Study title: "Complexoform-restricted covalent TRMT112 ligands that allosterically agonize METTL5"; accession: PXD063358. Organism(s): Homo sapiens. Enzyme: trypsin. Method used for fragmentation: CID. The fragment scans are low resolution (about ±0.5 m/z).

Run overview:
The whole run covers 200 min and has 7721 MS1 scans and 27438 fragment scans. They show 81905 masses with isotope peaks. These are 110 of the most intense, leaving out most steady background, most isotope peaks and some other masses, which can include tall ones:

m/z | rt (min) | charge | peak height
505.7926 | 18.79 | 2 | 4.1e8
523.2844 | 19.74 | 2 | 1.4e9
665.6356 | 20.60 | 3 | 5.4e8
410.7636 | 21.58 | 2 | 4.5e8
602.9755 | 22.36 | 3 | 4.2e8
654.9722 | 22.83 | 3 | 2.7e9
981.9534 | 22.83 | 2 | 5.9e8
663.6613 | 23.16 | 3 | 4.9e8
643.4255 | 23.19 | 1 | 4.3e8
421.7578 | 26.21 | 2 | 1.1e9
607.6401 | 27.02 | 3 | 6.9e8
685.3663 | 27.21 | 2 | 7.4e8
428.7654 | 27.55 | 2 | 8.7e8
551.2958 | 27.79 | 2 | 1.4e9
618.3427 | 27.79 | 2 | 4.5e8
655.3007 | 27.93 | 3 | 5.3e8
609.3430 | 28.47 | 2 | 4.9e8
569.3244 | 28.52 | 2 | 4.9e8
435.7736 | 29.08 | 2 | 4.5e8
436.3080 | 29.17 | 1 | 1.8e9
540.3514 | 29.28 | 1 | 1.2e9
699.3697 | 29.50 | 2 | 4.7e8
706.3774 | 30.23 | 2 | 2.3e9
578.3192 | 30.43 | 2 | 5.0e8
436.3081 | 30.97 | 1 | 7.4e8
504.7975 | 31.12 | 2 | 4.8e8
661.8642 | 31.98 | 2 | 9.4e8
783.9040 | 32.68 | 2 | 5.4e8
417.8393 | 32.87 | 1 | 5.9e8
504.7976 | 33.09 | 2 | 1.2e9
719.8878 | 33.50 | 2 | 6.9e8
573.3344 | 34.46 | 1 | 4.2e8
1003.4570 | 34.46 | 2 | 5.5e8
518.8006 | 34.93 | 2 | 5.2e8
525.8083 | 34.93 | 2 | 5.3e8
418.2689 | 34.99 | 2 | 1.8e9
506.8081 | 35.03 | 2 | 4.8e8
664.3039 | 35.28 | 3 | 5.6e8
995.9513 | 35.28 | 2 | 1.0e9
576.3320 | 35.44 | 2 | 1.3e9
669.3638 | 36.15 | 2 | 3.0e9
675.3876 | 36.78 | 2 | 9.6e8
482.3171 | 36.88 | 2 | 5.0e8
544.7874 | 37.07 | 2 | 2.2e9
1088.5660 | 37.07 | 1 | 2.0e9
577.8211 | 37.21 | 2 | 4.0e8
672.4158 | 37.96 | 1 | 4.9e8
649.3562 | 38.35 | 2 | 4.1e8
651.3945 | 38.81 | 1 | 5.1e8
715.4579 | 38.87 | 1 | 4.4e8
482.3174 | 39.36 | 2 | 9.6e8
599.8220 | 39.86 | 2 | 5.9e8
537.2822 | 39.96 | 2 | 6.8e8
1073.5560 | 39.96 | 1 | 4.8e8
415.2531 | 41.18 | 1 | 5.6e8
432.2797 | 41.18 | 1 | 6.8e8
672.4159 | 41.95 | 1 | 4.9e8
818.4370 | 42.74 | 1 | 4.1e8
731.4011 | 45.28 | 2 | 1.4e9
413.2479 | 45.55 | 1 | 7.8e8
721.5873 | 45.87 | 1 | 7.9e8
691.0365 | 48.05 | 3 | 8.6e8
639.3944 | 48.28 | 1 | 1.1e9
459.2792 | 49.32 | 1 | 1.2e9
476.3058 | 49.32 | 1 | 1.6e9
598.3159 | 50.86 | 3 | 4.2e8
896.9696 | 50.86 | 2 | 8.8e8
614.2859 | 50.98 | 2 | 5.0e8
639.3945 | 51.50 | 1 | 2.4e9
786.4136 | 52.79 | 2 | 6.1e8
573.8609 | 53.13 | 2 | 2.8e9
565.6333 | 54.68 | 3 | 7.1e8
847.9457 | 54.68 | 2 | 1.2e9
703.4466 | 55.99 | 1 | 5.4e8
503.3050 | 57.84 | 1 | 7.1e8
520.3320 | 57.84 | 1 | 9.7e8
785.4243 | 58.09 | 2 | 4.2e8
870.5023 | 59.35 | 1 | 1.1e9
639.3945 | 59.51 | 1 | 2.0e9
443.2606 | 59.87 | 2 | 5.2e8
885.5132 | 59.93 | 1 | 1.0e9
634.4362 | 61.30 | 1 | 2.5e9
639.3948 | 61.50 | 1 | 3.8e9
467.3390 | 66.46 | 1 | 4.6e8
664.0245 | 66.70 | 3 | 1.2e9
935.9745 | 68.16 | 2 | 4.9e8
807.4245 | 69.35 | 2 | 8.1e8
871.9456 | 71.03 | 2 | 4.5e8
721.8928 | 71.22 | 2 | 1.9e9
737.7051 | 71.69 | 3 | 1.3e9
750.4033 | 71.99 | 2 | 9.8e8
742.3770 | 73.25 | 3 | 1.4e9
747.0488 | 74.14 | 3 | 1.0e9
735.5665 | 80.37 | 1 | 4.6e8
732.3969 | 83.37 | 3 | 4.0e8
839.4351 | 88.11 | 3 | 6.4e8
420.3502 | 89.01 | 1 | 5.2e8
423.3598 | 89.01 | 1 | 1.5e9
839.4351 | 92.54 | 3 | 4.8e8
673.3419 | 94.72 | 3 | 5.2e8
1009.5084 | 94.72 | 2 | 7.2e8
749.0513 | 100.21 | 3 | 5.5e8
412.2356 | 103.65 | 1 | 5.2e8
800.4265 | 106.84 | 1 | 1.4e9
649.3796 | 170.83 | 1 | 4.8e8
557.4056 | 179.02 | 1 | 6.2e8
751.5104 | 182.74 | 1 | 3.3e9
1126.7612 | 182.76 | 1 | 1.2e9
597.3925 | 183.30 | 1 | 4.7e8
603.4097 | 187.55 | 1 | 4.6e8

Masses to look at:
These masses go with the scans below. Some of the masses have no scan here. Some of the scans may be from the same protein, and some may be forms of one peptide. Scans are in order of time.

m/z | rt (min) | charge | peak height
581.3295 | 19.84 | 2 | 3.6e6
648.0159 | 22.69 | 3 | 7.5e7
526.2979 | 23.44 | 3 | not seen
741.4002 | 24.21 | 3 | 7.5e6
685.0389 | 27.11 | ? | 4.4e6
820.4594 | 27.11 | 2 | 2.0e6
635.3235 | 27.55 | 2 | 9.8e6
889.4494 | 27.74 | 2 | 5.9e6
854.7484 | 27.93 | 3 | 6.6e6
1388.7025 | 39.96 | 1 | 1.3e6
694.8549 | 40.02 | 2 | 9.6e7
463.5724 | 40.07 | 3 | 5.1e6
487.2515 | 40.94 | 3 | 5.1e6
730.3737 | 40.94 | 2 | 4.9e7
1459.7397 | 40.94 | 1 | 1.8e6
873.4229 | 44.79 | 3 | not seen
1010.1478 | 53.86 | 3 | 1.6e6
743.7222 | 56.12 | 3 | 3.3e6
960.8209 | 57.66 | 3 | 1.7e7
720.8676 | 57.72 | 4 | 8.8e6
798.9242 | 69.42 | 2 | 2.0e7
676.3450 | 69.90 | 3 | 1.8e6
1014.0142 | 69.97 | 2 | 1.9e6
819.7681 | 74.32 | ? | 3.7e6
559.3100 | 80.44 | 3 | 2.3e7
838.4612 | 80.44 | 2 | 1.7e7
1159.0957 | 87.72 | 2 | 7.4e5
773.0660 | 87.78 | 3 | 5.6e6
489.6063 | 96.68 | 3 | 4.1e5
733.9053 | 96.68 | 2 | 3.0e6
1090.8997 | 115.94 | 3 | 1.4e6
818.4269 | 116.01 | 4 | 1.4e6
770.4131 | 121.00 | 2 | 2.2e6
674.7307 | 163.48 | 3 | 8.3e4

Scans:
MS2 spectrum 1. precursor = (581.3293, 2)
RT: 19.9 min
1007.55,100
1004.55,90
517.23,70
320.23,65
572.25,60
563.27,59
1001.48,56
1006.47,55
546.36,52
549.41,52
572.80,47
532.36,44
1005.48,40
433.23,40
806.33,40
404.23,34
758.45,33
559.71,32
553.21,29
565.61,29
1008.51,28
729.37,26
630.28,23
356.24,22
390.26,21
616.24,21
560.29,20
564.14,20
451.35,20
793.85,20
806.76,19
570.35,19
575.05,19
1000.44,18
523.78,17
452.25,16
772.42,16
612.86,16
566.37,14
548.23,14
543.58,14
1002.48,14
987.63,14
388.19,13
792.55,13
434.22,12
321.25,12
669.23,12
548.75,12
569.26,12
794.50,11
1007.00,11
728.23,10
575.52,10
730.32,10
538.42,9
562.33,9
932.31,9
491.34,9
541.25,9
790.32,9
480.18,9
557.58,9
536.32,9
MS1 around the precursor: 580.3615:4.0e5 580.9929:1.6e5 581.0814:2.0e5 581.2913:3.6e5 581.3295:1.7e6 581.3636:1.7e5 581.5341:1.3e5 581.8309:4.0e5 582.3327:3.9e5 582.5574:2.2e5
Fragment ions:
| m/z | ion |
|---|---|
| 404.23 | y_4 |
| 630.28 | y_6 +PE |
| 729.37 | y_7 +V |
| 433.23 | b_1 +(tmtpro)-Q |
| 532.36 | b_2 +V |
| 758.45 | b_4 +PE |
| 987.63 | b_7 +ASA |
| 572.25 | p-H2O^2 |
| 434.22 | b_1 isotope |
| 730.32 | y_7 isotope |
Sequence: (tmtpro)-QVPEASAR
Certainty: 0.90
From: Septin-1 (SEPTIN1, Q8WYJ6)

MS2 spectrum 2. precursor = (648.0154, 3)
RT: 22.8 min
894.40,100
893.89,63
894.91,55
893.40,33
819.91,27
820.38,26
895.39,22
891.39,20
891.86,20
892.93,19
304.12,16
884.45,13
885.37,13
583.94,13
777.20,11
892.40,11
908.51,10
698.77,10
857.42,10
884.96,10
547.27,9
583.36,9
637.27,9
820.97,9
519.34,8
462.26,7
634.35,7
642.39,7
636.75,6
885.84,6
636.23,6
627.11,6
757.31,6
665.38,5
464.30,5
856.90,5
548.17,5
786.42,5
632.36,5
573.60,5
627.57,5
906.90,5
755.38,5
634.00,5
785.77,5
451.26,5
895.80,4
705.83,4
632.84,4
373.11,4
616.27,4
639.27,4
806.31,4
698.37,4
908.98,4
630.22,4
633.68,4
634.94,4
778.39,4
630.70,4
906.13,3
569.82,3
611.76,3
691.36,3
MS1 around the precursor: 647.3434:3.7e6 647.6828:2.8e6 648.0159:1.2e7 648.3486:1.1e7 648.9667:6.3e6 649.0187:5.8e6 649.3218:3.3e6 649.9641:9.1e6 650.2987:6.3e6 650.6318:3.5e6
Fragment ions:
| m/z | ion |
|---|---|
| 304.12 | y_2 +ER |
| 547.27 | y_4 +NE |
| 777.20 | y_6 +TE |
| 583.36 | b_5^2 |
| 634.00 | b_6^2 +T |
| 698.77 | b_7^2 +E |
| 819.91 | b_9^2 +NE |
| 884.45 | b_10^2 +E |
| 778.39 | y_6 isotope |
Sequence: (tmtpro)-GK(tmtpro)ELETENEER
Certainty: 0.90
From: Mitochondrial nucleoid-associated protein 1 (MTNAP1, Q9BSJ5)

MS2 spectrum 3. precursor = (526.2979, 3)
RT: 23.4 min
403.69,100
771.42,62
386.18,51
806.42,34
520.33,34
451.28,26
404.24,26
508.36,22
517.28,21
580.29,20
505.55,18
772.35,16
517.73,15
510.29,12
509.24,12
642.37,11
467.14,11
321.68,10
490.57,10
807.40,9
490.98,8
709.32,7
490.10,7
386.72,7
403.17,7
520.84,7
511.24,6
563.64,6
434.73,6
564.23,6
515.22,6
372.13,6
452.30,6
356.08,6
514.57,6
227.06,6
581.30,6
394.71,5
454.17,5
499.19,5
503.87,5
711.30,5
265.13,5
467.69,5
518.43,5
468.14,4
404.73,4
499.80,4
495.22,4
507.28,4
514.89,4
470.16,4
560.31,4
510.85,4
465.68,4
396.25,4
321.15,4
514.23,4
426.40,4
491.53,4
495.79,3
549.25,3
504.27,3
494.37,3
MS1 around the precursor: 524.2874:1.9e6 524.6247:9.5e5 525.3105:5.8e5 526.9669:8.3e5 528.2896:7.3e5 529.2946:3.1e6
Fragment ions:
| m/z | ion |
|---|---|
| 451.28 | y_1 +K(tmtpro) |
| 580.29 | y_2 +E |
| 709.32 | y_3 +E |
| 806.42 | y_4 +P |
| 403.69 | y_4^2 |
| 642.37 | b_3 +(tmtpro)-SHL |
| 321.68 | b_3^2 |
| 771.42 | b_4 +E |
| 386.18 | b_4^2 |
| 434.73 | b_5^2 +P |
| 499.19 | b_6^2 +E |
| 520.33 | p-H2O^3 |
| 452.30 | y_1 isotope |
| 581.30 | y_2 isotope |
| 772.35 | b_4 isotope |
| 807.40 | y_4 isotope |
Sequence: (tmtpro)-SHLEPEEK(tmtpro)
Certainty: 0.90
From: HIRA-interacting protein 3 (HIRIP3, Q9BW71)

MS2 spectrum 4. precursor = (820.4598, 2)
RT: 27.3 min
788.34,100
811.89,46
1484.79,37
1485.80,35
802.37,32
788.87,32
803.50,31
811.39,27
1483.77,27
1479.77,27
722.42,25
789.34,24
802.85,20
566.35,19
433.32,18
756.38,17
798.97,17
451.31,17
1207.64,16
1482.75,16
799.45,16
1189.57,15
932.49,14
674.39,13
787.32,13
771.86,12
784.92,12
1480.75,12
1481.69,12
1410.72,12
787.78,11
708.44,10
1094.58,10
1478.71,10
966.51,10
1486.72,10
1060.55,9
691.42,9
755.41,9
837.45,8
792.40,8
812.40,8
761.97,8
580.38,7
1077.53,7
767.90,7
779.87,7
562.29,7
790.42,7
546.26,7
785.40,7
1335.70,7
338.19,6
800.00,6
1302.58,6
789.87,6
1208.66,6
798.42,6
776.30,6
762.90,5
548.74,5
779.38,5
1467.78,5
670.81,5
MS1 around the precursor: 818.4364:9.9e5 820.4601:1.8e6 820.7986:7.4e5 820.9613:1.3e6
Fragment ions:
| m/z | ion |
|---|---|
| 451.31 | y_1 +K(tmtpro) |
| 580.38 | y_2 +E |
| 708.44 | y_3 +Q |
| 837.45 | y_4 +E |
| 966.51 | y_5 +E |
| 1094.58 | y_6 +Q |
| 1207.64 | y_7 +L |
| 546.26 | b_2 +(tmtpro)-QL |
| 674.39 | b_3 +Q |
| 932.49 | b_5 +EE |
| 1060.55 | b_6 +Q |
| 1189.57 | b_7 +E |
| 562.29 | y_2-H2O |
| 691.42 | y_3-NH3 |
| 1077.53 | y_6-NH3 |
| 785.40 | b_4-H2O |
| 433.32 | b_1 or y_1-H2O |
| 811.89 | p-H2O^2 |
| 1208.66 | y_7 isotope |
Sequence: (tmtpro)-QLQEEQEK(tmtpro)
Certainty: 0.99
From: Inner centromere protein (INCENP, Q9NQS7)

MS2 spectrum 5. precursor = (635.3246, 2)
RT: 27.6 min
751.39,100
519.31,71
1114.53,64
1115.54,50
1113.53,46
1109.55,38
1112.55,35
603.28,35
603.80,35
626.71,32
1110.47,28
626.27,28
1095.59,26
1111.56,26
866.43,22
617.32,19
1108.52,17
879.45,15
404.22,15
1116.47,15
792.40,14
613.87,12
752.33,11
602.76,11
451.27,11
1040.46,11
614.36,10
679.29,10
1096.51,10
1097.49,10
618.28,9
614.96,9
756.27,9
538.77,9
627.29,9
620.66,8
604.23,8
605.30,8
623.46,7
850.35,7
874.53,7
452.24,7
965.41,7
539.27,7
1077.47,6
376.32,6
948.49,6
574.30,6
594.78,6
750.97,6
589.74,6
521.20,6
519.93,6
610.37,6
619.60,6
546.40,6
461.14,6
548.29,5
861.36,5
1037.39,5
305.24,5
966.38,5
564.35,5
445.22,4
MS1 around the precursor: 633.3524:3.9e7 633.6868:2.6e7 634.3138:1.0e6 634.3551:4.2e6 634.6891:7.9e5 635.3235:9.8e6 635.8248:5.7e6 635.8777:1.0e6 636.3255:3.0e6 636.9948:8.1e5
Fragment ions:
| m/z | ion |
|---|---|
| 751.39 | y_6 |
| 866.43 | y_7 +D |
| 404.22 | b_1 +(tmtpro)-V |
| 519.31 | b_2 +D |
| 679.29 | b_3 +C(cam) |
| 792.40 | b_4 +L |
| 879.45 | b_5 +S |
| 1095.59 | b_7 +SE |
| 461.14 | y_4-NH3 |
| 574.30 | y_5-NH3 |
| 861.36 | b_5-H2O |
| 948.49 | b_6-H2O |
| 1077.47 | b_7-H2O |
| 376.32 | a_1 |
| 626.71 | p-H2O^2 |
| 752.33 | y_6 isotope |
| 1096.51 | b_7 isotope |
Sequence: (tmtpro)-VDC(cam)LSSER
Certainty: 0.99
From: Disks large-associated protein 5 (DLGAP5, Q15398)

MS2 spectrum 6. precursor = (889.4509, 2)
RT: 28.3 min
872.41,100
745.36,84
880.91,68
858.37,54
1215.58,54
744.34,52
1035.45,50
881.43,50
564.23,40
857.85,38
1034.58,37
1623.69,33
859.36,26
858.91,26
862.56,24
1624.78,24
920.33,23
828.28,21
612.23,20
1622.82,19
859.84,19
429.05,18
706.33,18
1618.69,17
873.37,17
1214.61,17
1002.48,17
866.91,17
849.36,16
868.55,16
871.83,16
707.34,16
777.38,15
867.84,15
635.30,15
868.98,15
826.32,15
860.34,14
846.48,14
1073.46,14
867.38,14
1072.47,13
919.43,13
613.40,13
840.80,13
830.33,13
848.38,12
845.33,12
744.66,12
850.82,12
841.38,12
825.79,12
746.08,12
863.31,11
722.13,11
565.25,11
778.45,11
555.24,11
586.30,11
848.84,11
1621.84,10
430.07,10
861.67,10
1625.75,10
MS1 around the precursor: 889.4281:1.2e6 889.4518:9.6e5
Fragment ions:
| m/z | ion |
|---|---|
| 586.30 | y_5 |
| 744.34 | y_7 +AS |
| 859.36 | y_8 +D |
| 1072.47 | y_11 +AAA |
| 1214.61 | y_13 +AA |
| 564.23 | b_3 +(tmtpro)-SGD |
| 635.30 | b_4 +A |
| 706.33 | b_5 +A |
| 777.38 | b_6 +A |
| 848.38 | b_7 +A |
| 919.43 | b_8 +A |
| 1034.58 | b_9 +D |
| 841.38 | y_8-H2O |
| 830.33 | b_7-H2O |
| 881.43 | p-NH3^2 |
| 565.25 | b_3 isotope |
Sequence: (tmtpro)-SGDAAAAADASPSLNR
Certainty: 0.99
From: Erythroid differentiation-related factor 1 (EDRF1, Q3B7T1)

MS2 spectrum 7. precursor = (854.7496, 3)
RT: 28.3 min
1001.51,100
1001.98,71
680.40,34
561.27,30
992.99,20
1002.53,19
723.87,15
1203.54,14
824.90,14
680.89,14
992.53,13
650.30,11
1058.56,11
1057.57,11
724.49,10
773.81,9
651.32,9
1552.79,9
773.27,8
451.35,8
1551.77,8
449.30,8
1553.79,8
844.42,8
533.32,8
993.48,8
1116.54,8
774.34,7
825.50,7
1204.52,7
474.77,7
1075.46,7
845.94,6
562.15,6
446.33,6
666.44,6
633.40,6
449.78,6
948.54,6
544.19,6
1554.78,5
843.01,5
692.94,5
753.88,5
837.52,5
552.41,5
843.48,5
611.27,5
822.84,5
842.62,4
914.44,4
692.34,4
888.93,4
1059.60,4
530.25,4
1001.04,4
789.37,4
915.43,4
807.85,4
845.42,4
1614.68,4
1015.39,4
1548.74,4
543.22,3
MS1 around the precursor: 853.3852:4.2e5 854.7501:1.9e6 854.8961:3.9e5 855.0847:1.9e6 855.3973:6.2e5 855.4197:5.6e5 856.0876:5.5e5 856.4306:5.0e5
Fragment ions:
| m/z | ion |
|---|---|
| 451.35 | y_1 +K(tmtpro) |
| 552.41 | y_2 +T |
| 666.44 | y_3 +N |
| 446.33 | y_5^2 +PQ |
| 948.54 | y_6 +G |
| 474.77 | y_6^2 |
| 680.40 | y_10^2 |
| 723.87 | y_11^2 +S |
| 824.90 | y_13^2 +TT |
| 888.93 | y_14^2 +Q |
| 1001.51 | y_16^2 +PQ |
| 561.27 | b_5 |
| 914.44 | b_8 +PQQ |
| 1015.39 | b_9 +T |
| 1116.54 | b_10 +T |
| 1203.54 | b_11 +S |
| 1614.68 | b_15 |
| 807.85 | b_15^2 |
| 992.53 | y_16-H2O^2 |
| 543.22 | b_5-H2O |
| 544.19 | b_5-NH3 |
| 562.15 | b_5 isotope |
| 1204.52 | b_11 isotope |
Sequence: NEM(ox)GIPQQTTSPENAGPQNTK(tmtpro)
Certainty: 0.99
From: Disks large-associated protein 5 (DLGAP5, Q15398)

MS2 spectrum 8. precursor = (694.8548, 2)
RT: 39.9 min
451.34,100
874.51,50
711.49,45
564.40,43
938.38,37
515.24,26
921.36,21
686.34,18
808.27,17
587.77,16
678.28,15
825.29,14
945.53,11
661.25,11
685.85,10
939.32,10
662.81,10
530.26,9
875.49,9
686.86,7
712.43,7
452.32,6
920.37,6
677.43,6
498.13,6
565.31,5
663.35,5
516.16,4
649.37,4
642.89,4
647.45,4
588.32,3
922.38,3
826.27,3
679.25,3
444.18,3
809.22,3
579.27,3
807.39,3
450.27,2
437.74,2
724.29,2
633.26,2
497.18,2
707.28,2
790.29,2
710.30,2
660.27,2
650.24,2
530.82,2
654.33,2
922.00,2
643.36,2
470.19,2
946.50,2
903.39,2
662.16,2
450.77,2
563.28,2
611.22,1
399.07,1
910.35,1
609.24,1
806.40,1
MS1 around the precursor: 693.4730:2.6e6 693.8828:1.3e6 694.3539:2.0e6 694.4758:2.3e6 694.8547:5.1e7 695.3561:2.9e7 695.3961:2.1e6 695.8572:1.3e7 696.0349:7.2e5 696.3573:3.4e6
Fragment ions:
| m/z | ion |
|---|---|
| 451.34 | y_1 +K(tmtpro) |
| 564.40 | y_2 +I |
| 711.49 | y_3 +M(ox) |
| 874.51 | y_4 +Y |
| 437.74 | y_4^2 |
| 945.53 | y_5 +A |
| 530.26 | y_6^2 +N |
| 587.77 | y_7^2 +D |
| 444.18 | b_4 |
| 515.24 | b_5 +A |
| 678.28 | b_6 +Y |
| 825.29 | b_7 +M(ox) |
| 938.38 | b_8 +I |
| 497.18 | b_5-H2O |
| 498.13 | b_5-NH3 |
| 661.25 | b_6-NH3 |
| 807.39 | b_7-H2O |
| 808.27 | b_7-NH3 |
| 920.37 | b_8-H2O |
| 921.36 | b_8-NH3 |
| 685.85 | p-H2O^2 |
| 452.32 | y_1 isotope |
| 516.16 | b_5 isotope |
| 565.31 | y_2 isotope |
| 662.16 | b_6-NH3 isotope |
| 679.25 | b_6 isotope |
| 712.43 | y_3 isotope |
| 809.22 | b_7-NH3 isotope |
| 826.27 | b_7 isotope |
| 875.49 | y_4 isotope |
| 939.32 | b_8 isotope |
| 946.50 | y_5 isotope |
Sequence: DVDNAYM(ox)IK(tmtpro)
Certainty: 0.99
From: Keratin, type II cytoskeletal 2 epidermal (KRT2, P35908) (or a close relative), a common contaminant

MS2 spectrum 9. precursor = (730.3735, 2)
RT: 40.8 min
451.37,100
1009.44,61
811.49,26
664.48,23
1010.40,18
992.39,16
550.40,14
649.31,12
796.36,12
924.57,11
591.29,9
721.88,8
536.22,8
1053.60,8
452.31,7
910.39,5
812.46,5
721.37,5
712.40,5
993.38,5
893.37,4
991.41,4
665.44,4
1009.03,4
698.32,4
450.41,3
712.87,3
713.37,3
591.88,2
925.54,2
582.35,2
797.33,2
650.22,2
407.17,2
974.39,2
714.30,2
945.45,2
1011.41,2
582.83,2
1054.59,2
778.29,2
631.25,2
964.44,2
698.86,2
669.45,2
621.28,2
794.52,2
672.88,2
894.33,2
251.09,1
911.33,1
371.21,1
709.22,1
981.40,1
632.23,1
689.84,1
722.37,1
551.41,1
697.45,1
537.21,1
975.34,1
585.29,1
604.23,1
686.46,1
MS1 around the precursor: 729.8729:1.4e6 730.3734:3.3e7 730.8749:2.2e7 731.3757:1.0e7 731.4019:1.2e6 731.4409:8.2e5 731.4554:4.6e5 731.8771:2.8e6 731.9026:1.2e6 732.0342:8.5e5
Fragment ions:
| m/z | ion |
|---|---|
| 451.37 | y_1 +K(tmtpro) |
| 550.40 | y_2 +V |
| 664.48 | y_3 +N |
| 811.49 | y_4 +M(ox) |
| 924.57 | y_5 +L |
| 1053.60 | y_6 +E |
| 591.29 | y_7^2 +Q |
| 407.17 | b_3 +DYQ |
| 536.22 | b_4 +E |
| 649.31 | b_5 +L |
| 796.36 | b_6 +M(ox) |
| 910.39 | b_7 +N |
| 1009.44 | b_8 +V |
| 582.35 | y_7-H2O^2 |
| 893.37 | b_7-NH3 |
| 991.41 | b_8-H2O |
| 992.39 | b_8-NH3 |
| 721.37 | p-H2O^2 |
| 452.31 | y_1 isotope |
| 537.21 | b_4 isotope |
| 551.41 | y_2 isotope |
| 650.22 | b_5 isotope |
| 665.44 | y_3 isotope |
| 797.33 | b_6 isotope |
| 812.46 | y_4 isotope |
| 894.33 | b_7-NH3 isotope |
| 911.33 | b_7 isotope |
| 925.54 | y_5 isotope |
| 993.38 | b_8-NH3 isotope |
| 1010.40 | b_8 isotope |
| 1054.59 | y_6 isotope |
Sequence: DYQELM(ox)NVK(tmtpro)
Certainty: 0.99
From: Keratin, type II cytoskeletal 2 epidermal (KRT2, P35908) (or a close relative), a common contaminant

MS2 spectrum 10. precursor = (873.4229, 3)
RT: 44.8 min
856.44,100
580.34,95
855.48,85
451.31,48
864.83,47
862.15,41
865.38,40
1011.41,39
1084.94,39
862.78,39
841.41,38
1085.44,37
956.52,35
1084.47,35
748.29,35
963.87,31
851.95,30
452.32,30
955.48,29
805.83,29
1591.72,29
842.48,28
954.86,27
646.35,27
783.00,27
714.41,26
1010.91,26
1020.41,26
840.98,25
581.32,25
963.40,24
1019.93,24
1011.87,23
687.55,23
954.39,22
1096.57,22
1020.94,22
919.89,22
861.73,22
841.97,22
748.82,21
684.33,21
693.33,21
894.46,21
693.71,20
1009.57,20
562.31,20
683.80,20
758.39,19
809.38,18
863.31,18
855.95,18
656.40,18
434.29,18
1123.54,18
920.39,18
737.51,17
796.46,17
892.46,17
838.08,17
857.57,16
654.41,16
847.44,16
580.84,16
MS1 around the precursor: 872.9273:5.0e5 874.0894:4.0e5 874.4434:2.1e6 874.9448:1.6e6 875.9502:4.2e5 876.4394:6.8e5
Fragment ions:
| m/z | ion |
|---|---|
| 451.31 | y_1 +K(tmtpro) |
| 580.34 | y_2 +E |
| 693.33 | y_3 +L |
| 894.46 | y_5 +NS |
| 1009.57 | y_6 +D |
| 1123.54 | y_7 +N |
| 847.44 | b_4 |
| 683.80 | b_8^2 |
| 748.29 | b_9^2 +E |
| 862.78 | b_11^2 +ND |
| 919.89 | b_12^2 +N |
| 963.87 | b_13^2 +S |
| 1020.41 | b_14^2 +L |
| 1084.94 | b_15^2 +E |
| 434.29 | y_1-NH3 |
| 1591.72 | b_10-H2O |
| 796.46 | b_10-H2O^2 |
| 954.39 | b_13-H2O^2 |
| 1010.91 | b_14-H2O^2 |
| 562.31 | y_2-H2O or y_7^2 |
Sequence: (tmtpro)-HLYEC(cam)TEEENDNSLEK(tmtpro)
Certainty: 0.99
From: GATOR2 complex protein MIOS (MIOS, Q9NXC5)

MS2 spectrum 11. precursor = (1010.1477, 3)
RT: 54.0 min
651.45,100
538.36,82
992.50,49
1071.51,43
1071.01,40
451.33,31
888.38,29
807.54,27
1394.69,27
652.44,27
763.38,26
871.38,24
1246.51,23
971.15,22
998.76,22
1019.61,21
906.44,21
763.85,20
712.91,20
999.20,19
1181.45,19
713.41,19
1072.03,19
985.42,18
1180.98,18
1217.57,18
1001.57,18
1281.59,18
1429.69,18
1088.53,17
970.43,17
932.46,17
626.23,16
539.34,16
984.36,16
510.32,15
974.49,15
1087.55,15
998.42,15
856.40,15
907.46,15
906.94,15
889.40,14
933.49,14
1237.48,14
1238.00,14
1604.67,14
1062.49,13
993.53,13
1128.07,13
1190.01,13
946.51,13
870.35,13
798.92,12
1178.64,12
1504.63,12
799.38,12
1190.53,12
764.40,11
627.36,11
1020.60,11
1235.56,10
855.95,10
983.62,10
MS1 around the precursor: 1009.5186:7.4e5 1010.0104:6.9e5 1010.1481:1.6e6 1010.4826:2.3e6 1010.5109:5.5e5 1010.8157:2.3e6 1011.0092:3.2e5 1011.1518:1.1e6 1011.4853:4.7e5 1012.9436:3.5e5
Fragment ions:
| m/z | ion |
|---|---|
| 451.33 | y_1 +K(tmtpro) |
| 538.36 | y_2 +S |
| 651.45 | y_3 +L |
| 807.54 | y_5 +GV |
| 1019.61 | y_7 +PD |
| 510.32 | y_7^2 |
| 712.91 | y_11^2 |
| 763.38 | y_12^2 +T |
| 798.92 | y_13^2 +A |
| 856.40 | y_14^2 +N |
| 906.44 | y_15^2 +T |
| 970.43 | y_16^2 +Q |
| 1071.01 | y_18^2 +NS |
| 1128.07 | y_19^2 +L |
| 888.38 | b_8 |
| 1217.57 | b_11 +NSQ |
| 1604.67 | b_15 |
| 1246.51 | b_24^2 |
| 1001.57 | y_7-H2O |
| 870.35 | b_8-H2O |
| 871.38 | b_8-NH3 |
| 985.42 | b_9-NH3 |
| 974.49 | a_9 |
| 539.34 | y_2 isotope |
| 652.44 | y_3 isotope |
| 889.40 | b_8 isotope |
| 1020.60 | y_7 isotope |
Sequence: VDSEENTLNSQTNATSGM(ox)NPDGVLSK(tmtpro)
Certainty: 0.98
From: Disks large-associated protein 5 (DLGAP5, Q15398)

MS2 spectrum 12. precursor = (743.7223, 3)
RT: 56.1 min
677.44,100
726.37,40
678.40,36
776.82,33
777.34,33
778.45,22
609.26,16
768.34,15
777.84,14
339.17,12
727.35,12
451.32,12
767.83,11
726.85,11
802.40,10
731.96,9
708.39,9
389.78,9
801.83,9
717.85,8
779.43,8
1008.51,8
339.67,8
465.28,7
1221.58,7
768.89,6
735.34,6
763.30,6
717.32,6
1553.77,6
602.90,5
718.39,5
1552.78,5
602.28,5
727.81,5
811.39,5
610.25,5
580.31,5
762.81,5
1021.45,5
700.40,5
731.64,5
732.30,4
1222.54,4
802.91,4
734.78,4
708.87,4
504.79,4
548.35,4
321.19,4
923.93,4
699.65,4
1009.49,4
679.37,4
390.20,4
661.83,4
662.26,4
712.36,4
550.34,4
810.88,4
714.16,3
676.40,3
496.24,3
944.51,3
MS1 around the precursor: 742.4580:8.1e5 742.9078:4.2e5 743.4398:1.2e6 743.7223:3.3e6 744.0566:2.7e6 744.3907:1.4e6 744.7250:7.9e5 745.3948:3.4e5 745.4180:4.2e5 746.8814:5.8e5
Fragment ions:
| m/z | ion |
|---|---|
| 451.32 | y_1 +K(tmtpro) |
| 580.31 | y_2 +E |
| 677.44 | y_3 +P |
| 339.17 | y_3^2 |
| 778.45 | y_4 +T |
| 389.78 | y_4^2 |
| 1008.51 | y_6 +TE |
| 504.79 | y_6^2 |
| 810.88 | y_12^2 |
| 609.26 | b_6 |
| 1021.45 | b_10 |
| 1221.58 | b_12 +TV |
| 661.83 | b_13^2 +T |
| 726.37 | b_14^2 +E |
| 1552.78 | b_15 +T |
| 776.82 | b_15^2 |
| 801.83 | y_12-H2O^2 |
| 602.28 | b_12-H2O^2 |
| 717.32 | b_14-H2O^2 |
| 767.83 | b_15-H2O^2 |
| 610.25 | b_6 isotope |
| 678.40 | y_3 isotope |
| 1009.49 | y_6 isotope |
| 1222.54 | b_12 isotope |
| 1553.77 | b_15 isotope |
Sequence: DHLSGVPTDVTVTETPEK(tmtpro)
Certainty: 0.99
From: Mitochondrial nucleoid-associated protein 1 (MTNAP1, Q9BSJ5)

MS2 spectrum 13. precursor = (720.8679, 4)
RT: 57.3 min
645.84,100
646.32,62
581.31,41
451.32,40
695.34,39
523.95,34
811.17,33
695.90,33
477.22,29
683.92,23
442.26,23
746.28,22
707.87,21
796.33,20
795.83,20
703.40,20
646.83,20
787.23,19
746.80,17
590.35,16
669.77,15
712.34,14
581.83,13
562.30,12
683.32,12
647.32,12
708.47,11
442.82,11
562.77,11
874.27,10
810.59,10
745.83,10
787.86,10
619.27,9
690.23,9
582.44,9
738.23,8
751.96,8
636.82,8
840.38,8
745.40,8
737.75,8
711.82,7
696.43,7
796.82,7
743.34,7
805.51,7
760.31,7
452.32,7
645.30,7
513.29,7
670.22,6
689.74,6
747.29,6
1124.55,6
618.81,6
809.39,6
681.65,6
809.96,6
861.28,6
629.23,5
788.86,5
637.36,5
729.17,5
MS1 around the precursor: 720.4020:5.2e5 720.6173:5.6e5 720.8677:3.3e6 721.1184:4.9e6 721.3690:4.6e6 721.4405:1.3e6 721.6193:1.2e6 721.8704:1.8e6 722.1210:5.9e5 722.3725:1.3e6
Fragment ions:
| m/z | ion |
|---|---|
| 451.32 | y_1 +K(tmtpro) |
| 523.95 | y_3^2 +YK(tmtpro) |
| 581.31 | y_4^2 +D |
| 645.84 | y_5^2 +E |
| 695.34 | y_6^2 +V |
| 751.96 | y_7^2 +L |
| 707.87 | y_12^3 |
| 760.31 | b_7 |
| 874.27 | b_8 +N |
| 690.23 | b_12^2 |
| 746.28 | b_13^2 +L |
| 796.33 | b_14^2 +V |
| 629.23 | b_6-H2O |
| 743.34 | b_7-NH3 |
| 619.27 | a_6 |
| 452.32 | y_1 isotope |
Sequence: TSQNSELNNM(ox)QDLVEDYK(tmtpro)K(tmtpro)
Certainty: 0.99
From: Keratin, type II cytoskeletal 2 epidermal (KRT2, P35908) (or a close relative), a common contaminant

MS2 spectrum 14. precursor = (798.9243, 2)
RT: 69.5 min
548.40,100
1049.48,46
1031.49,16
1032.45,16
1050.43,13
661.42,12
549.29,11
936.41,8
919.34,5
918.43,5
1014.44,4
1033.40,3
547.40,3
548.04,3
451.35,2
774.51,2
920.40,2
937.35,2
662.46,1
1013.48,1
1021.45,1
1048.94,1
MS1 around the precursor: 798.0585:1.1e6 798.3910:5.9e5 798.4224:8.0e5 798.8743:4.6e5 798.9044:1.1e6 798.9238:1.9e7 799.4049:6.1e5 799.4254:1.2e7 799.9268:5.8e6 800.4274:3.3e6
Fragment ions:
| m/z | ion |
|---|---|
| 451.35 | y_1 +K(tmtpro) |
| 548.40 | y_2 +P |
| 661.42 | y_3 +I |
| 774.51 | y_4 +L |
| 936.41 | b_8 |
| 1049.48 | b_9 +I |
| 918.43 | b_8-H2O |
| 919.34 | b_8-NH3 |
| 1031.49 | b_9-H2O |
| 549.29 | y_2 isotope |
| 662.46 | y_3 isotope |
| 920.40 | b_8-NH3 isotope |
| 937.35 | b_8 isotope |
| 1050.43 | b_9 isotope |
Sequence: ETFEDSNLIPK(tmtpro)
Certainty: 0.90
From: Asparagine synthetase [glutamine-hydrolyzing] (ASNS, P08243)

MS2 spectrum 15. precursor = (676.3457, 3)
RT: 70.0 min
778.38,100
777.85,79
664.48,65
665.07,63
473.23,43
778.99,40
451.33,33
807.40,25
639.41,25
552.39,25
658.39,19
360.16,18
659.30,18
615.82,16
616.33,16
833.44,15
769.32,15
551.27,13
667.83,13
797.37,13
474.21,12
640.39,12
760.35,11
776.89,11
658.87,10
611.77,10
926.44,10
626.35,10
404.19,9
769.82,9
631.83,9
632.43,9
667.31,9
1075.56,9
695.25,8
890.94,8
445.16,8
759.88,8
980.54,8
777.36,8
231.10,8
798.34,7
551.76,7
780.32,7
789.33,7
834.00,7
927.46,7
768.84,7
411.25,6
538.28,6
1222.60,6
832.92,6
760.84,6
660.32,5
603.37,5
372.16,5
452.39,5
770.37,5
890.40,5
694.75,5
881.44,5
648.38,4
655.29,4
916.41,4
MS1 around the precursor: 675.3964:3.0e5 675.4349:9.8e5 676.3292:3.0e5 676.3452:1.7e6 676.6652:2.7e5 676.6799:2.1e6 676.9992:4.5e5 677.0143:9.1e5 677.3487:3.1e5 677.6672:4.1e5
Fragment ions:
| m/z | ion |
|---|---|
| 451.33 | y_1 +K(tmtpro) |
| 552.39 | y_2 +T |
| 639.41 | y_3 +S |
| 551.27 | y_7^2 |
| 615.82 | y_8^2 +E |
| 778.38 | y_11^2 +PNL |
| 231.10 | b_2 +TE |
| 360.16 | b_3 +E |
| 473.23 | b_4 +I |
| 797.37 | b_7 +PNL |
| 926.44 | b_8 +E |
| 695.25 | b_12^2 |
| 667.31 | b_6-NH3 |
| 452.39 | y_1 isotope |
| 474.21 | b_4 isotope |
| 640.39 | y_3 isotope |
| 798.34 | b_7 isotope |
| 927.46 | b_8 isotope |
Sequence: TEEIPNLENSNFSTK(tmtpro)
Certainty: 0.99
From: Erythroid differentiation-related factor 1 (EDRF1, Q3B7T1)

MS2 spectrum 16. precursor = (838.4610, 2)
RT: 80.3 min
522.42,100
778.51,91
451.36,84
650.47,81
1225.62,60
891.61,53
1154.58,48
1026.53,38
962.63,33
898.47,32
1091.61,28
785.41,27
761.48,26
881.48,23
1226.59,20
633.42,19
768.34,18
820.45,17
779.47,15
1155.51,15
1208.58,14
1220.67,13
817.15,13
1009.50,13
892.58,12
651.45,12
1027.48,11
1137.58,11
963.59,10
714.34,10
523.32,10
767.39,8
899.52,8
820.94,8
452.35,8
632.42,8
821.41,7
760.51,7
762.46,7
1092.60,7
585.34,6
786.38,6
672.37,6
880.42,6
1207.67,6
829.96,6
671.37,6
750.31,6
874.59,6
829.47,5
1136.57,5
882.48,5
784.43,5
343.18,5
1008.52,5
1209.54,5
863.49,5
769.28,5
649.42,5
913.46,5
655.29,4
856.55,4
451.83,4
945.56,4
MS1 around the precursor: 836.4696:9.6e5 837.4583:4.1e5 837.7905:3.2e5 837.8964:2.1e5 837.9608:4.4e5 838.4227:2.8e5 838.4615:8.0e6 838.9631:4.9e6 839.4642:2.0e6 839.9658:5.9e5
Fragment ions:
| m/z | ion |
|---|---|
| 451.36 | y_1 +K(tmtpro) |
| 522.42 | y_2 +A |
| 650.47 | y_3 +Q |
| 778.51 | y_4 +Q |
| 891.61 | y_5 +L |
| 962.63 | y_6 +A |
| 1091.61 | y_7 +E |
| 1220.67 | y_8 +E |
| 343.18 | b_3 +LND |
| 585.34 | b_5 +LE |
| 714.34 | b_6 +E |
| 785.41 | b_7 +A |
| 898.47 | b_8 +L |
| 1026.53 | b_9 +Q |
| 1154.58 | b_10 +Q |
| 1225.62 | b_11 +A |
| 632.42 | y_3-H2O |
| 633.42 | y_3-NH3 |
| 760.51 | y_4-H2O |
| 761.48 | y_4-NH3 |
| 874.59 | y_5-NH3 |
| 945.56 | y_6-NH3 |
| 767.39 | b_7-H2O |
| 768.34 | b_7-NH3 |
| 880.42 | b_8-H2O |
| 881.48 | b_8-NH3 |
| 1008.52 | b_9-H2O |
| 1009.50 | b_9-NH3 |
| 1136.57 | b_10-H2O |
| 1137.58 | b_10-NH3 |
| 1207.67 | b_11-H2O |
| 1208.58 | b_11-NH3 |
| 829.47 | p-H2O^2 |
| 523.32 | y_2 isotope |
| 651.45 | y_3 isotope |
| 762.46 | y_4-NH3 isotope |
| 769.28 | b_7-NH3 isotope |
| 779.47 | y_4 isotope |
| 786.38 | b_7 isotope |
| 882.48 | b_8-NH3 isotope |
| 892.58 | y_5 isotope |
| 899.52 | b_8 isotope |
| 963.59 | y_6 isotope |
| 1027.48 | b_9 isotope |
| 1092.60 | y_7 isotope |
| 1155.51 | b_10 isotope |
| 1209.54 | b_11-NH3 isotope |
| 1226.59 | b_11 isotope |
Sequence: LNDLEEALQQAK(tmtpro)
Certainty: 0.99
From: Keratin, type II cytoskeletal 2 epidermal (KRT2, P35908) (or a close relative), a common contaminant

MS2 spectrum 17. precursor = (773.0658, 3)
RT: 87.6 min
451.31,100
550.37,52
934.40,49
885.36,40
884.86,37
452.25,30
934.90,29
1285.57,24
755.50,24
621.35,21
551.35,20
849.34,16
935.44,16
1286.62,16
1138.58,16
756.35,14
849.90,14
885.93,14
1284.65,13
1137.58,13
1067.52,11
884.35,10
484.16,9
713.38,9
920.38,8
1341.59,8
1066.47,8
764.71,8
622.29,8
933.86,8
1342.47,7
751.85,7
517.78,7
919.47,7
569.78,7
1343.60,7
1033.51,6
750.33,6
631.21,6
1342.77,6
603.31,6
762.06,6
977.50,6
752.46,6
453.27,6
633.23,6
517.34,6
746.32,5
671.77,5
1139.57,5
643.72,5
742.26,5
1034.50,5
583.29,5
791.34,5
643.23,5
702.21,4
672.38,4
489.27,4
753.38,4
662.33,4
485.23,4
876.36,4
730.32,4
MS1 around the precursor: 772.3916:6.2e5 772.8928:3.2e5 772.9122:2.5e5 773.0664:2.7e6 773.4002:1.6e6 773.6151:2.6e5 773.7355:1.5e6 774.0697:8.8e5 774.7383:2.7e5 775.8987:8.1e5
Fragment ions:
| m/z | ion |
|---|---|
| 451.31 | y_1 +K(tmtpro) |
| 550.37 | y_2 +V |
| 621.35 | y_3 +A |
| 1033.51 | y_7 |
| 517.34 | y_7^2 |
| 764.71 | y_11^2 |
| 885.36 | y_13^2 +IE |
| 919.47 | b_5 |
| 1066.47 | b_6 +F |
| 1137.58 | b_7 +A |
| 1284.65 | b_8 +M(ox) |
| 1341.59 | b_9 +G |
| 849.34 | b_12^2 +PEE |
| 884.86 | b_13^2 +A |
| 934.40 | b_14^2 +V |
| 755.50 | y_11-H2O^2 |
| 662.33 | b_9-H2O^2 |
| 452.25 | y_1 isotope |
| 551.35 | y_2 isotope |
| 622.29 | y_3 isotope |
| 1034.50 | y_7 isotope |
| 1342.47 | b_9 isotope |
Sequence: (tmtpro)-ENIEEFAM(ox)GPEEAVK(tmtpro)
Certainty: 0.99
From: Armadillo repeat-containing protein 6 (ARMC6, Q6NXE6)

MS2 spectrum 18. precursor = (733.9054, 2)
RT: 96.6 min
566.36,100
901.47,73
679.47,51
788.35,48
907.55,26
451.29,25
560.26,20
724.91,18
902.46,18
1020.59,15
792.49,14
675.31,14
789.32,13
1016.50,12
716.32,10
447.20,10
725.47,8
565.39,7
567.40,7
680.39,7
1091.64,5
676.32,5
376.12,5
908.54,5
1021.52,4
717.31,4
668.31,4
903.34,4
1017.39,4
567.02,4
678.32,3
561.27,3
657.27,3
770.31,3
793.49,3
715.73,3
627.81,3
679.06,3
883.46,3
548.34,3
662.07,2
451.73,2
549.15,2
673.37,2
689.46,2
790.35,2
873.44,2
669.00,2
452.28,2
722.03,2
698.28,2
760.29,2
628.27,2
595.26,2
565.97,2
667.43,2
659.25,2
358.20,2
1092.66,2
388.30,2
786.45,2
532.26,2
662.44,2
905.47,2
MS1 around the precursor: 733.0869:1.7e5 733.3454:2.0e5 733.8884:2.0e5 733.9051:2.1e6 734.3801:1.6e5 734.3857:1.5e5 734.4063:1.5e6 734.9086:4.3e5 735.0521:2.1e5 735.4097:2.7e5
Fragment ions:
| m/z | ion |
|---|---|
| 451.29 | y_1 +K(tmtpro) |
| 566.36 | y_2 +D |
| 679.47 | y_3 +I |
| 792.49 | y_4 +L |
| 907.55 | y_5 +D |
| 1020.59 | y_6 +L |
| 1091.64 | y_7 +A |
| 376.12 | b_3 +DPY |
| 447.20 | b_4 +A |
| 560.26 | b_5 +L |
| 675.31 | b_6 +D |
| 788.35 | b_7 +L |
| 901.47 | b_8 +I |
| 1016.50 | b_9 +D |
| 548.34 | y_2-H2O |
| 657.27 | b_6-H2O |
| 770.31 | b_7-H2O |
| 883.46 | b_8-H2O |
| 873.44 | a_8 |
| 724.91 | p-H2O^2 |
| 561.27 | b_5 isotope |
| 676.32 | b_6 isotope |
| 680.39 | y_3 isotope |
| 789.32 | b_7 isotope |
| 793.49 | y_4 isotope |
| 902.46 | b_8 isotope |
| 908.54 | y_5 isotope |
| 1017.39 | b_9 isotope |
| 1021.52 | y_6 isotope |
| 1092.66 | y_7 isotope |
Sequence: DPYALDLIDK(tmtpro)
Certainty: 0.99
From: Cyclin-dependent kinase 9 (CDK9, P50750)

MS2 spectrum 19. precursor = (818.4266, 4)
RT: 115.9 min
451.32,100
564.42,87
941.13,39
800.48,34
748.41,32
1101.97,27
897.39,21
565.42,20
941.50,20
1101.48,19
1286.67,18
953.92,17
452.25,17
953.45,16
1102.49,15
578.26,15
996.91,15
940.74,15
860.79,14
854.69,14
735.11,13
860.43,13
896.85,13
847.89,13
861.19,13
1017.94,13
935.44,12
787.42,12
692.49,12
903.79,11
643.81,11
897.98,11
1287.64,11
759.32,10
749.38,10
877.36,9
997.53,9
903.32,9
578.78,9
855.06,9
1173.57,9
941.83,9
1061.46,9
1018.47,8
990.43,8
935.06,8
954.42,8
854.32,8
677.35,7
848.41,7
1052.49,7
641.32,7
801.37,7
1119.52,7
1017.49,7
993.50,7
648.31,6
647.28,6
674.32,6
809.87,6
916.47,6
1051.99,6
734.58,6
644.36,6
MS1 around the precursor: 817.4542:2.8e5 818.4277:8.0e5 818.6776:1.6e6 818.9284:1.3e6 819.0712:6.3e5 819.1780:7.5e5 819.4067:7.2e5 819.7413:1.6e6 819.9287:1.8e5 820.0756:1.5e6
Fragment ions:
| m/z | ion |
|---|---|
| 451.32 | y_1 +K(tmtpro) |
| 564.42 | y_2 +I |
| 692.49 | y_3 +Q |
| 677.35 | b_4 |
| 748.41 | b_5 +A |
| 1173.57 | b_9 |
| 1286.67 | b_10 +L |
| 896.85 | b_14^2 |
| 953.92 | b_15^2 +I |
| 1017.94 | b_16^2 +Q |
| 1061.46 | b_17^2 +S |
| 1051.99 | b_17-H2O^2 |
| 452.25 | y_1 isotope |
| 565.42 | y_2 isotope |
| 749.38 | b_5 isotope |
| 1287.64 | b_10 isotope |
Sequence: (tmtpro)-GEGEAPQSLLTM(ox)EEIQSVEETQIK(tmtpro)
Certainty: 0.90
From: Beta-adrenergic receptor kinase 1 (GRK2, P25098)

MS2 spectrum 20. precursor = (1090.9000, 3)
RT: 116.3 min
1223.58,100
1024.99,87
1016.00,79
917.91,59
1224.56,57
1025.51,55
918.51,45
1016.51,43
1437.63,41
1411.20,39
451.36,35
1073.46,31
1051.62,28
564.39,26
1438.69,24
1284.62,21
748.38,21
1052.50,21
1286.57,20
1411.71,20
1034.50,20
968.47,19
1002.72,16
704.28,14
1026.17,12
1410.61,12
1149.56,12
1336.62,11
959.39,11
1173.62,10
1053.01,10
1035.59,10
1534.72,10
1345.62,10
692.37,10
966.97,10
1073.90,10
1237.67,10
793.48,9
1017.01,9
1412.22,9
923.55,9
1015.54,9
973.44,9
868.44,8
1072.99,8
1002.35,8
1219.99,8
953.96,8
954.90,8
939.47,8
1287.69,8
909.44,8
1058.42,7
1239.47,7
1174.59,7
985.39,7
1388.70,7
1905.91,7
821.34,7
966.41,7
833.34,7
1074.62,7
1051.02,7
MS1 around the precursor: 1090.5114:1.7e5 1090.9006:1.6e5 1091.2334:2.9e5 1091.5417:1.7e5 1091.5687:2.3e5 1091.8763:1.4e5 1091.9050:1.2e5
Same neutral mass as scan 19, at another charge and at about the same time. The peaks in common include scan 19's b_5, b_9, b_10, b_15^2, y_1, y_2 and y_3.
Fragment ions:
| m/z | ion |
|---|---|
| 451.36 | y_1 +K(tmtpro) |
| 564.39 | y_2 +I |
| 692.37 | y_3 +Q |
| 793.48 | y_4 +T |
| 1051.62 | y_6 +EE |
| 1237.67 | y_8 +SV |
| 1149.56 | y_17^2 |
| 748.38 | b_5 |
| 973.44 | b_7 +PQ |
| 1173.62 | b_9 +SL |
| 1286.57 | b_10 +L |
| 1534.72 | b_12 +TM(ox) |
| 1905.91 | b_15 +EEI |
| 953.96 | b_15^2 |
| 1239.47 | b_20^2 |
| 1410.61 | b_23^2 +TQI |
| 1034.50 | y_6-NH3 |
| 1345.62 | b_22-H2O^2 or b_22-NH3^2 |
| 1035.59 | y_6-NH3 isotope |
| 1052.50 | y_6 isotope |
| 1174.59 | b_9 isotope |
| 1287.69 | b_10 isotope |
Sequence: (tmtpro)-GEGEAPQSLLTM(ox)EEIQSVEETQIK(tmtpro)
Certainty: 0.90
From: Beta-adrenergic receptor kinase 1 (GRK2, P25098)

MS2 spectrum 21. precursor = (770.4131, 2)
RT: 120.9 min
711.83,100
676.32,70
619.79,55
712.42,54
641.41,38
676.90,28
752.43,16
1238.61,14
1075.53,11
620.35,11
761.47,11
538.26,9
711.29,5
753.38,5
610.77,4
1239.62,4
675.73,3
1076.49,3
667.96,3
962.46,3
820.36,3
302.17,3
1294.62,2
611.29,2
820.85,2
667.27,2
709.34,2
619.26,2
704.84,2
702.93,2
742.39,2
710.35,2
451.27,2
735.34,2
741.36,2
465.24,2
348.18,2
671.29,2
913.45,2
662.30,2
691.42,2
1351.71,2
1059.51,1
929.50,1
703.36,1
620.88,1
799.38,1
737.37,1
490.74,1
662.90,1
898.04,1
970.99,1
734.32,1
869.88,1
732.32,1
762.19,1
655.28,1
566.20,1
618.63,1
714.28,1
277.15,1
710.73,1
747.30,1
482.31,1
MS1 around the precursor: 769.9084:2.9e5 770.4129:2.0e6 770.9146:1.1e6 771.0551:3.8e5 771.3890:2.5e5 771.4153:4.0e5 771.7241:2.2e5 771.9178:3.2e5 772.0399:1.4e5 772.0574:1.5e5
Fragment ions:
| m/z | ion |
|---|---|
| 302.17 | y_3 +LAV |
| 676.32 | b_3 +(tmtpro)-LEE |
| 962.46 | b_6 +NGD |
| 1075.53 | b_7 +L |
| 1238.61 | b_8 +Y |
| 761.47 | p-H2O^2 |
| 1076.49 | b_7 isotope |
| 1239.62 | b_8 isotope |
Sequence: (tmtpro)-LEENGDLYLAV
Certainty: 0.99
From: WD repeat-containing protein 41 (WDR41, Q9HAD4)

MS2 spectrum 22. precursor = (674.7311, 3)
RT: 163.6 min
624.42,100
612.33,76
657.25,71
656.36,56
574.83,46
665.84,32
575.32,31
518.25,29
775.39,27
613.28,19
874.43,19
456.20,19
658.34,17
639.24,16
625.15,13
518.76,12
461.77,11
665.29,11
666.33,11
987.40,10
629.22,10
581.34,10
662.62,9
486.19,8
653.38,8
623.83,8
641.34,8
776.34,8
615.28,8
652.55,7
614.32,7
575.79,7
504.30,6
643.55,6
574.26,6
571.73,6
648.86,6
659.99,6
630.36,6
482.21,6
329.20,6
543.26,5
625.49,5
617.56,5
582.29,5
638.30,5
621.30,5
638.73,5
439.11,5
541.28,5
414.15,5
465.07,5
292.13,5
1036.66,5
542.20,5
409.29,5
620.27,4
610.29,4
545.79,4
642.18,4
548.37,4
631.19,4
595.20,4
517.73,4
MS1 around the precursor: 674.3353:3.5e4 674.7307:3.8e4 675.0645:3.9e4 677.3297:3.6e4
Fragment ions:
| m/z | ion |
|---|---|
| 874.43 | y_8 |
| 987.40 | y_9 +I |
| 461.77 | b_5^2 |
| 518.25 | b_6^2 +I |
| 574.83 | b_7^2 +I |
| 504.30 | y_4-H2O |
| 624.42 | y_11^2 or b_8^2 |
| 775.39 | y_7 or b_4 |
Sequence: (tmtpro)-LLPM(ox)FIIVVPGM(ox)ISR
Certainty: 0.60
Runners-up: something unlisted, 0.40
From: Sodium/myo-inositol cotransporter (SLC5A3, P53794), if the peptide is right

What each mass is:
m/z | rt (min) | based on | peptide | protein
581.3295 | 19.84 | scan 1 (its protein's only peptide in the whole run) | (tmtpro)-QVPEASAR | SEPTIN1 (rests on one peptide)
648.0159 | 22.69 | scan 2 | (tmtpro)-GK(tmtpro)ELETENEER | MTNAP1
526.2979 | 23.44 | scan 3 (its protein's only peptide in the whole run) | (tmtpro)-SHLEPEEK(tmtpro) | HIRIP3 (rests on one peptide)
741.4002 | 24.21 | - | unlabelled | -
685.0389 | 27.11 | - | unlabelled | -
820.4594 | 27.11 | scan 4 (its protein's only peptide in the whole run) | (tmtpro)-QLQEEQEK(tmtpro) | INCENP (rests on one peptide)
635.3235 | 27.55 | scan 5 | (tmtpro)-VDC(cam)LSSER | DLGAP5
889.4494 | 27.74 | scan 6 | (tmtpro)-SGDAAAAADASPSLNR | EDRF1
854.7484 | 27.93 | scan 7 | NEM(ox)GIPQQTTSPENAGPQNTK(tmtpro) | DLGAP5
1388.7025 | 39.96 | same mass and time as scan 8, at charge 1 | DVDNAYM(ox)IK(tmtpro) | KRT2 (or a close relative), a contaminant
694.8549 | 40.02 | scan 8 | DVDNAYM(ox)IK(tmtpro) | KRT2 (or a close relative), a contaminant
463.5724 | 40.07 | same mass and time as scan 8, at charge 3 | DVDNAYM(ox)IK(tmtpro) | KRT2 (or a close relative), a contaminant
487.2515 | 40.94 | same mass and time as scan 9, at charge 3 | DYQELM(ox)NVK(tmtpro) | KRT2 (or a close relative), a contaminant
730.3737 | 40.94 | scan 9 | DYQELM(ox)NVK(tmtpro) | KRT2 (or a close relative), a contaminant
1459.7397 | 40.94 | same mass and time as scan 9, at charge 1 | DYQELM(ox)NVK(tmtpro) | KRT2 (or a close relative), a contaminant
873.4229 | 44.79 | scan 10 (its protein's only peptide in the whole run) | (tmtpro)-HLYEC(cam)TEEENDNSLEK(tmtpro) | MIOS (rests on one peptide)
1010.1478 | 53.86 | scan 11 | VDSEENTLNSQTNATSGM(ox)NPDGVLSK(tmtpro) | DLGAP5
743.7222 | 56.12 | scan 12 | DHLSGVPTDVTVTETPEK(tmtpro) | MTNAP1
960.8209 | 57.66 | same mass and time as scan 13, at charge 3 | TSQNSELNNM(ox)QDLVEDYK(tmtpro)K(tmtpro) | KRT2 (or a close relative), a contaminant
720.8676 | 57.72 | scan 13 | TSQNSELNNM(ox)QDLVEDYK(tmtpro)K(tmtpro) | KRT2 (or a close relative), a contaminant
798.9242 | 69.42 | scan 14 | ETFEDSNLIPK(tmtpro) | ASNS
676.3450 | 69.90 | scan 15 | TEEIPNLENSNFSTK(tmtpro) | EDRF1
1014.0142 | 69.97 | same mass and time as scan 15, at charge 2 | TEEIPNLENSNFSTK(tmtpro) | EDRF1
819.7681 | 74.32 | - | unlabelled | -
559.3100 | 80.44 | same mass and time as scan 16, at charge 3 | LNDLEEALQQAK(tmtpro) | KRT2 (or a close relative), a contaminant
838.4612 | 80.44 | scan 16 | LNDLEEALQQAK(tmtpro) | KRT2 (or a close relative), a contaminant
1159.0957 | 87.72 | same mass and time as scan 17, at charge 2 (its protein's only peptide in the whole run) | (tmtpro)-ENIEEFAM(ox)GPEEAVK(tmtpro) | ARMC6 (rests on one peptide)
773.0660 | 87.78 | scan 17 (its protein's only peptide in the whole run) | (tmtpro)-ENIEEFAM(ox)GPEEAVK(tmtpro) | ARMC6 (rests on one peptide)
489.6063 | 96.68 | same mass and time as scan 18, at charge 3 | DPYALDLIDK(tmtpro) | CDK9
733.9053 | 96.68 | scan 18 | DPYALDLIDK(tmtpro) | CDK9
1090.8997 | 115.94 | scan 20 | (tmtpro)-GEGEAPQSLLTM(ox)EEIQSVEETQIK(tmtpro) | GRK2
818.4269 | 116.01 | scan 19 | (tmtpro)-GEGEAPQSLLTM(ox)EEIQSVEETQIK(tmtpro) | GRK2
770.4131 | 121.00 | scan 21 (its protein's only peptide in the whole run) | (tmtpro)-LEENGDLYLAV | WDR41 (rests on one peptide)
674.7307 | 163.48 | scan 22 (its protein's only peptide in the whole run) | (tmtpro)-LLPM(ox)FIIVVPGM(ox)ISR (uncertain) | SLC5A3, if the peptide is right (rests on one peptide)

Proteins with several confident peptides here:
- Scans 2 and 12: 2 peptides of Mitochondrial nucleoid-associated protein 1 (MTNAP1, Q9BSJ5). These scans cover residues 67-77 and 256-273 of its 609 residues.
- Scans 5, 7 and 11: 3 peptides of Disks large-associated protein 5 (DLGAP5, Q15398). These scans cover residues 264-289, 652-672 and 716-723 of its 846 residues.
- Scans 6 and 15: 2 peptides of Erythroid differentiation-related factor 1 (EDRF1, Q3B7T1). These scans cover residues 383-397 and 1134-1149 of its 1238 residues.
- Scans 8, 9, 13 and 16: 4 peptides of Keratin, type II cytoskeletal 2 epidermal (KRT2, P35908), a common contaminant. These scans cover residues 248-266, 288-296, 442-453 and 462-470 of its 639 residues. 1 of the peptides could also come from a close relative.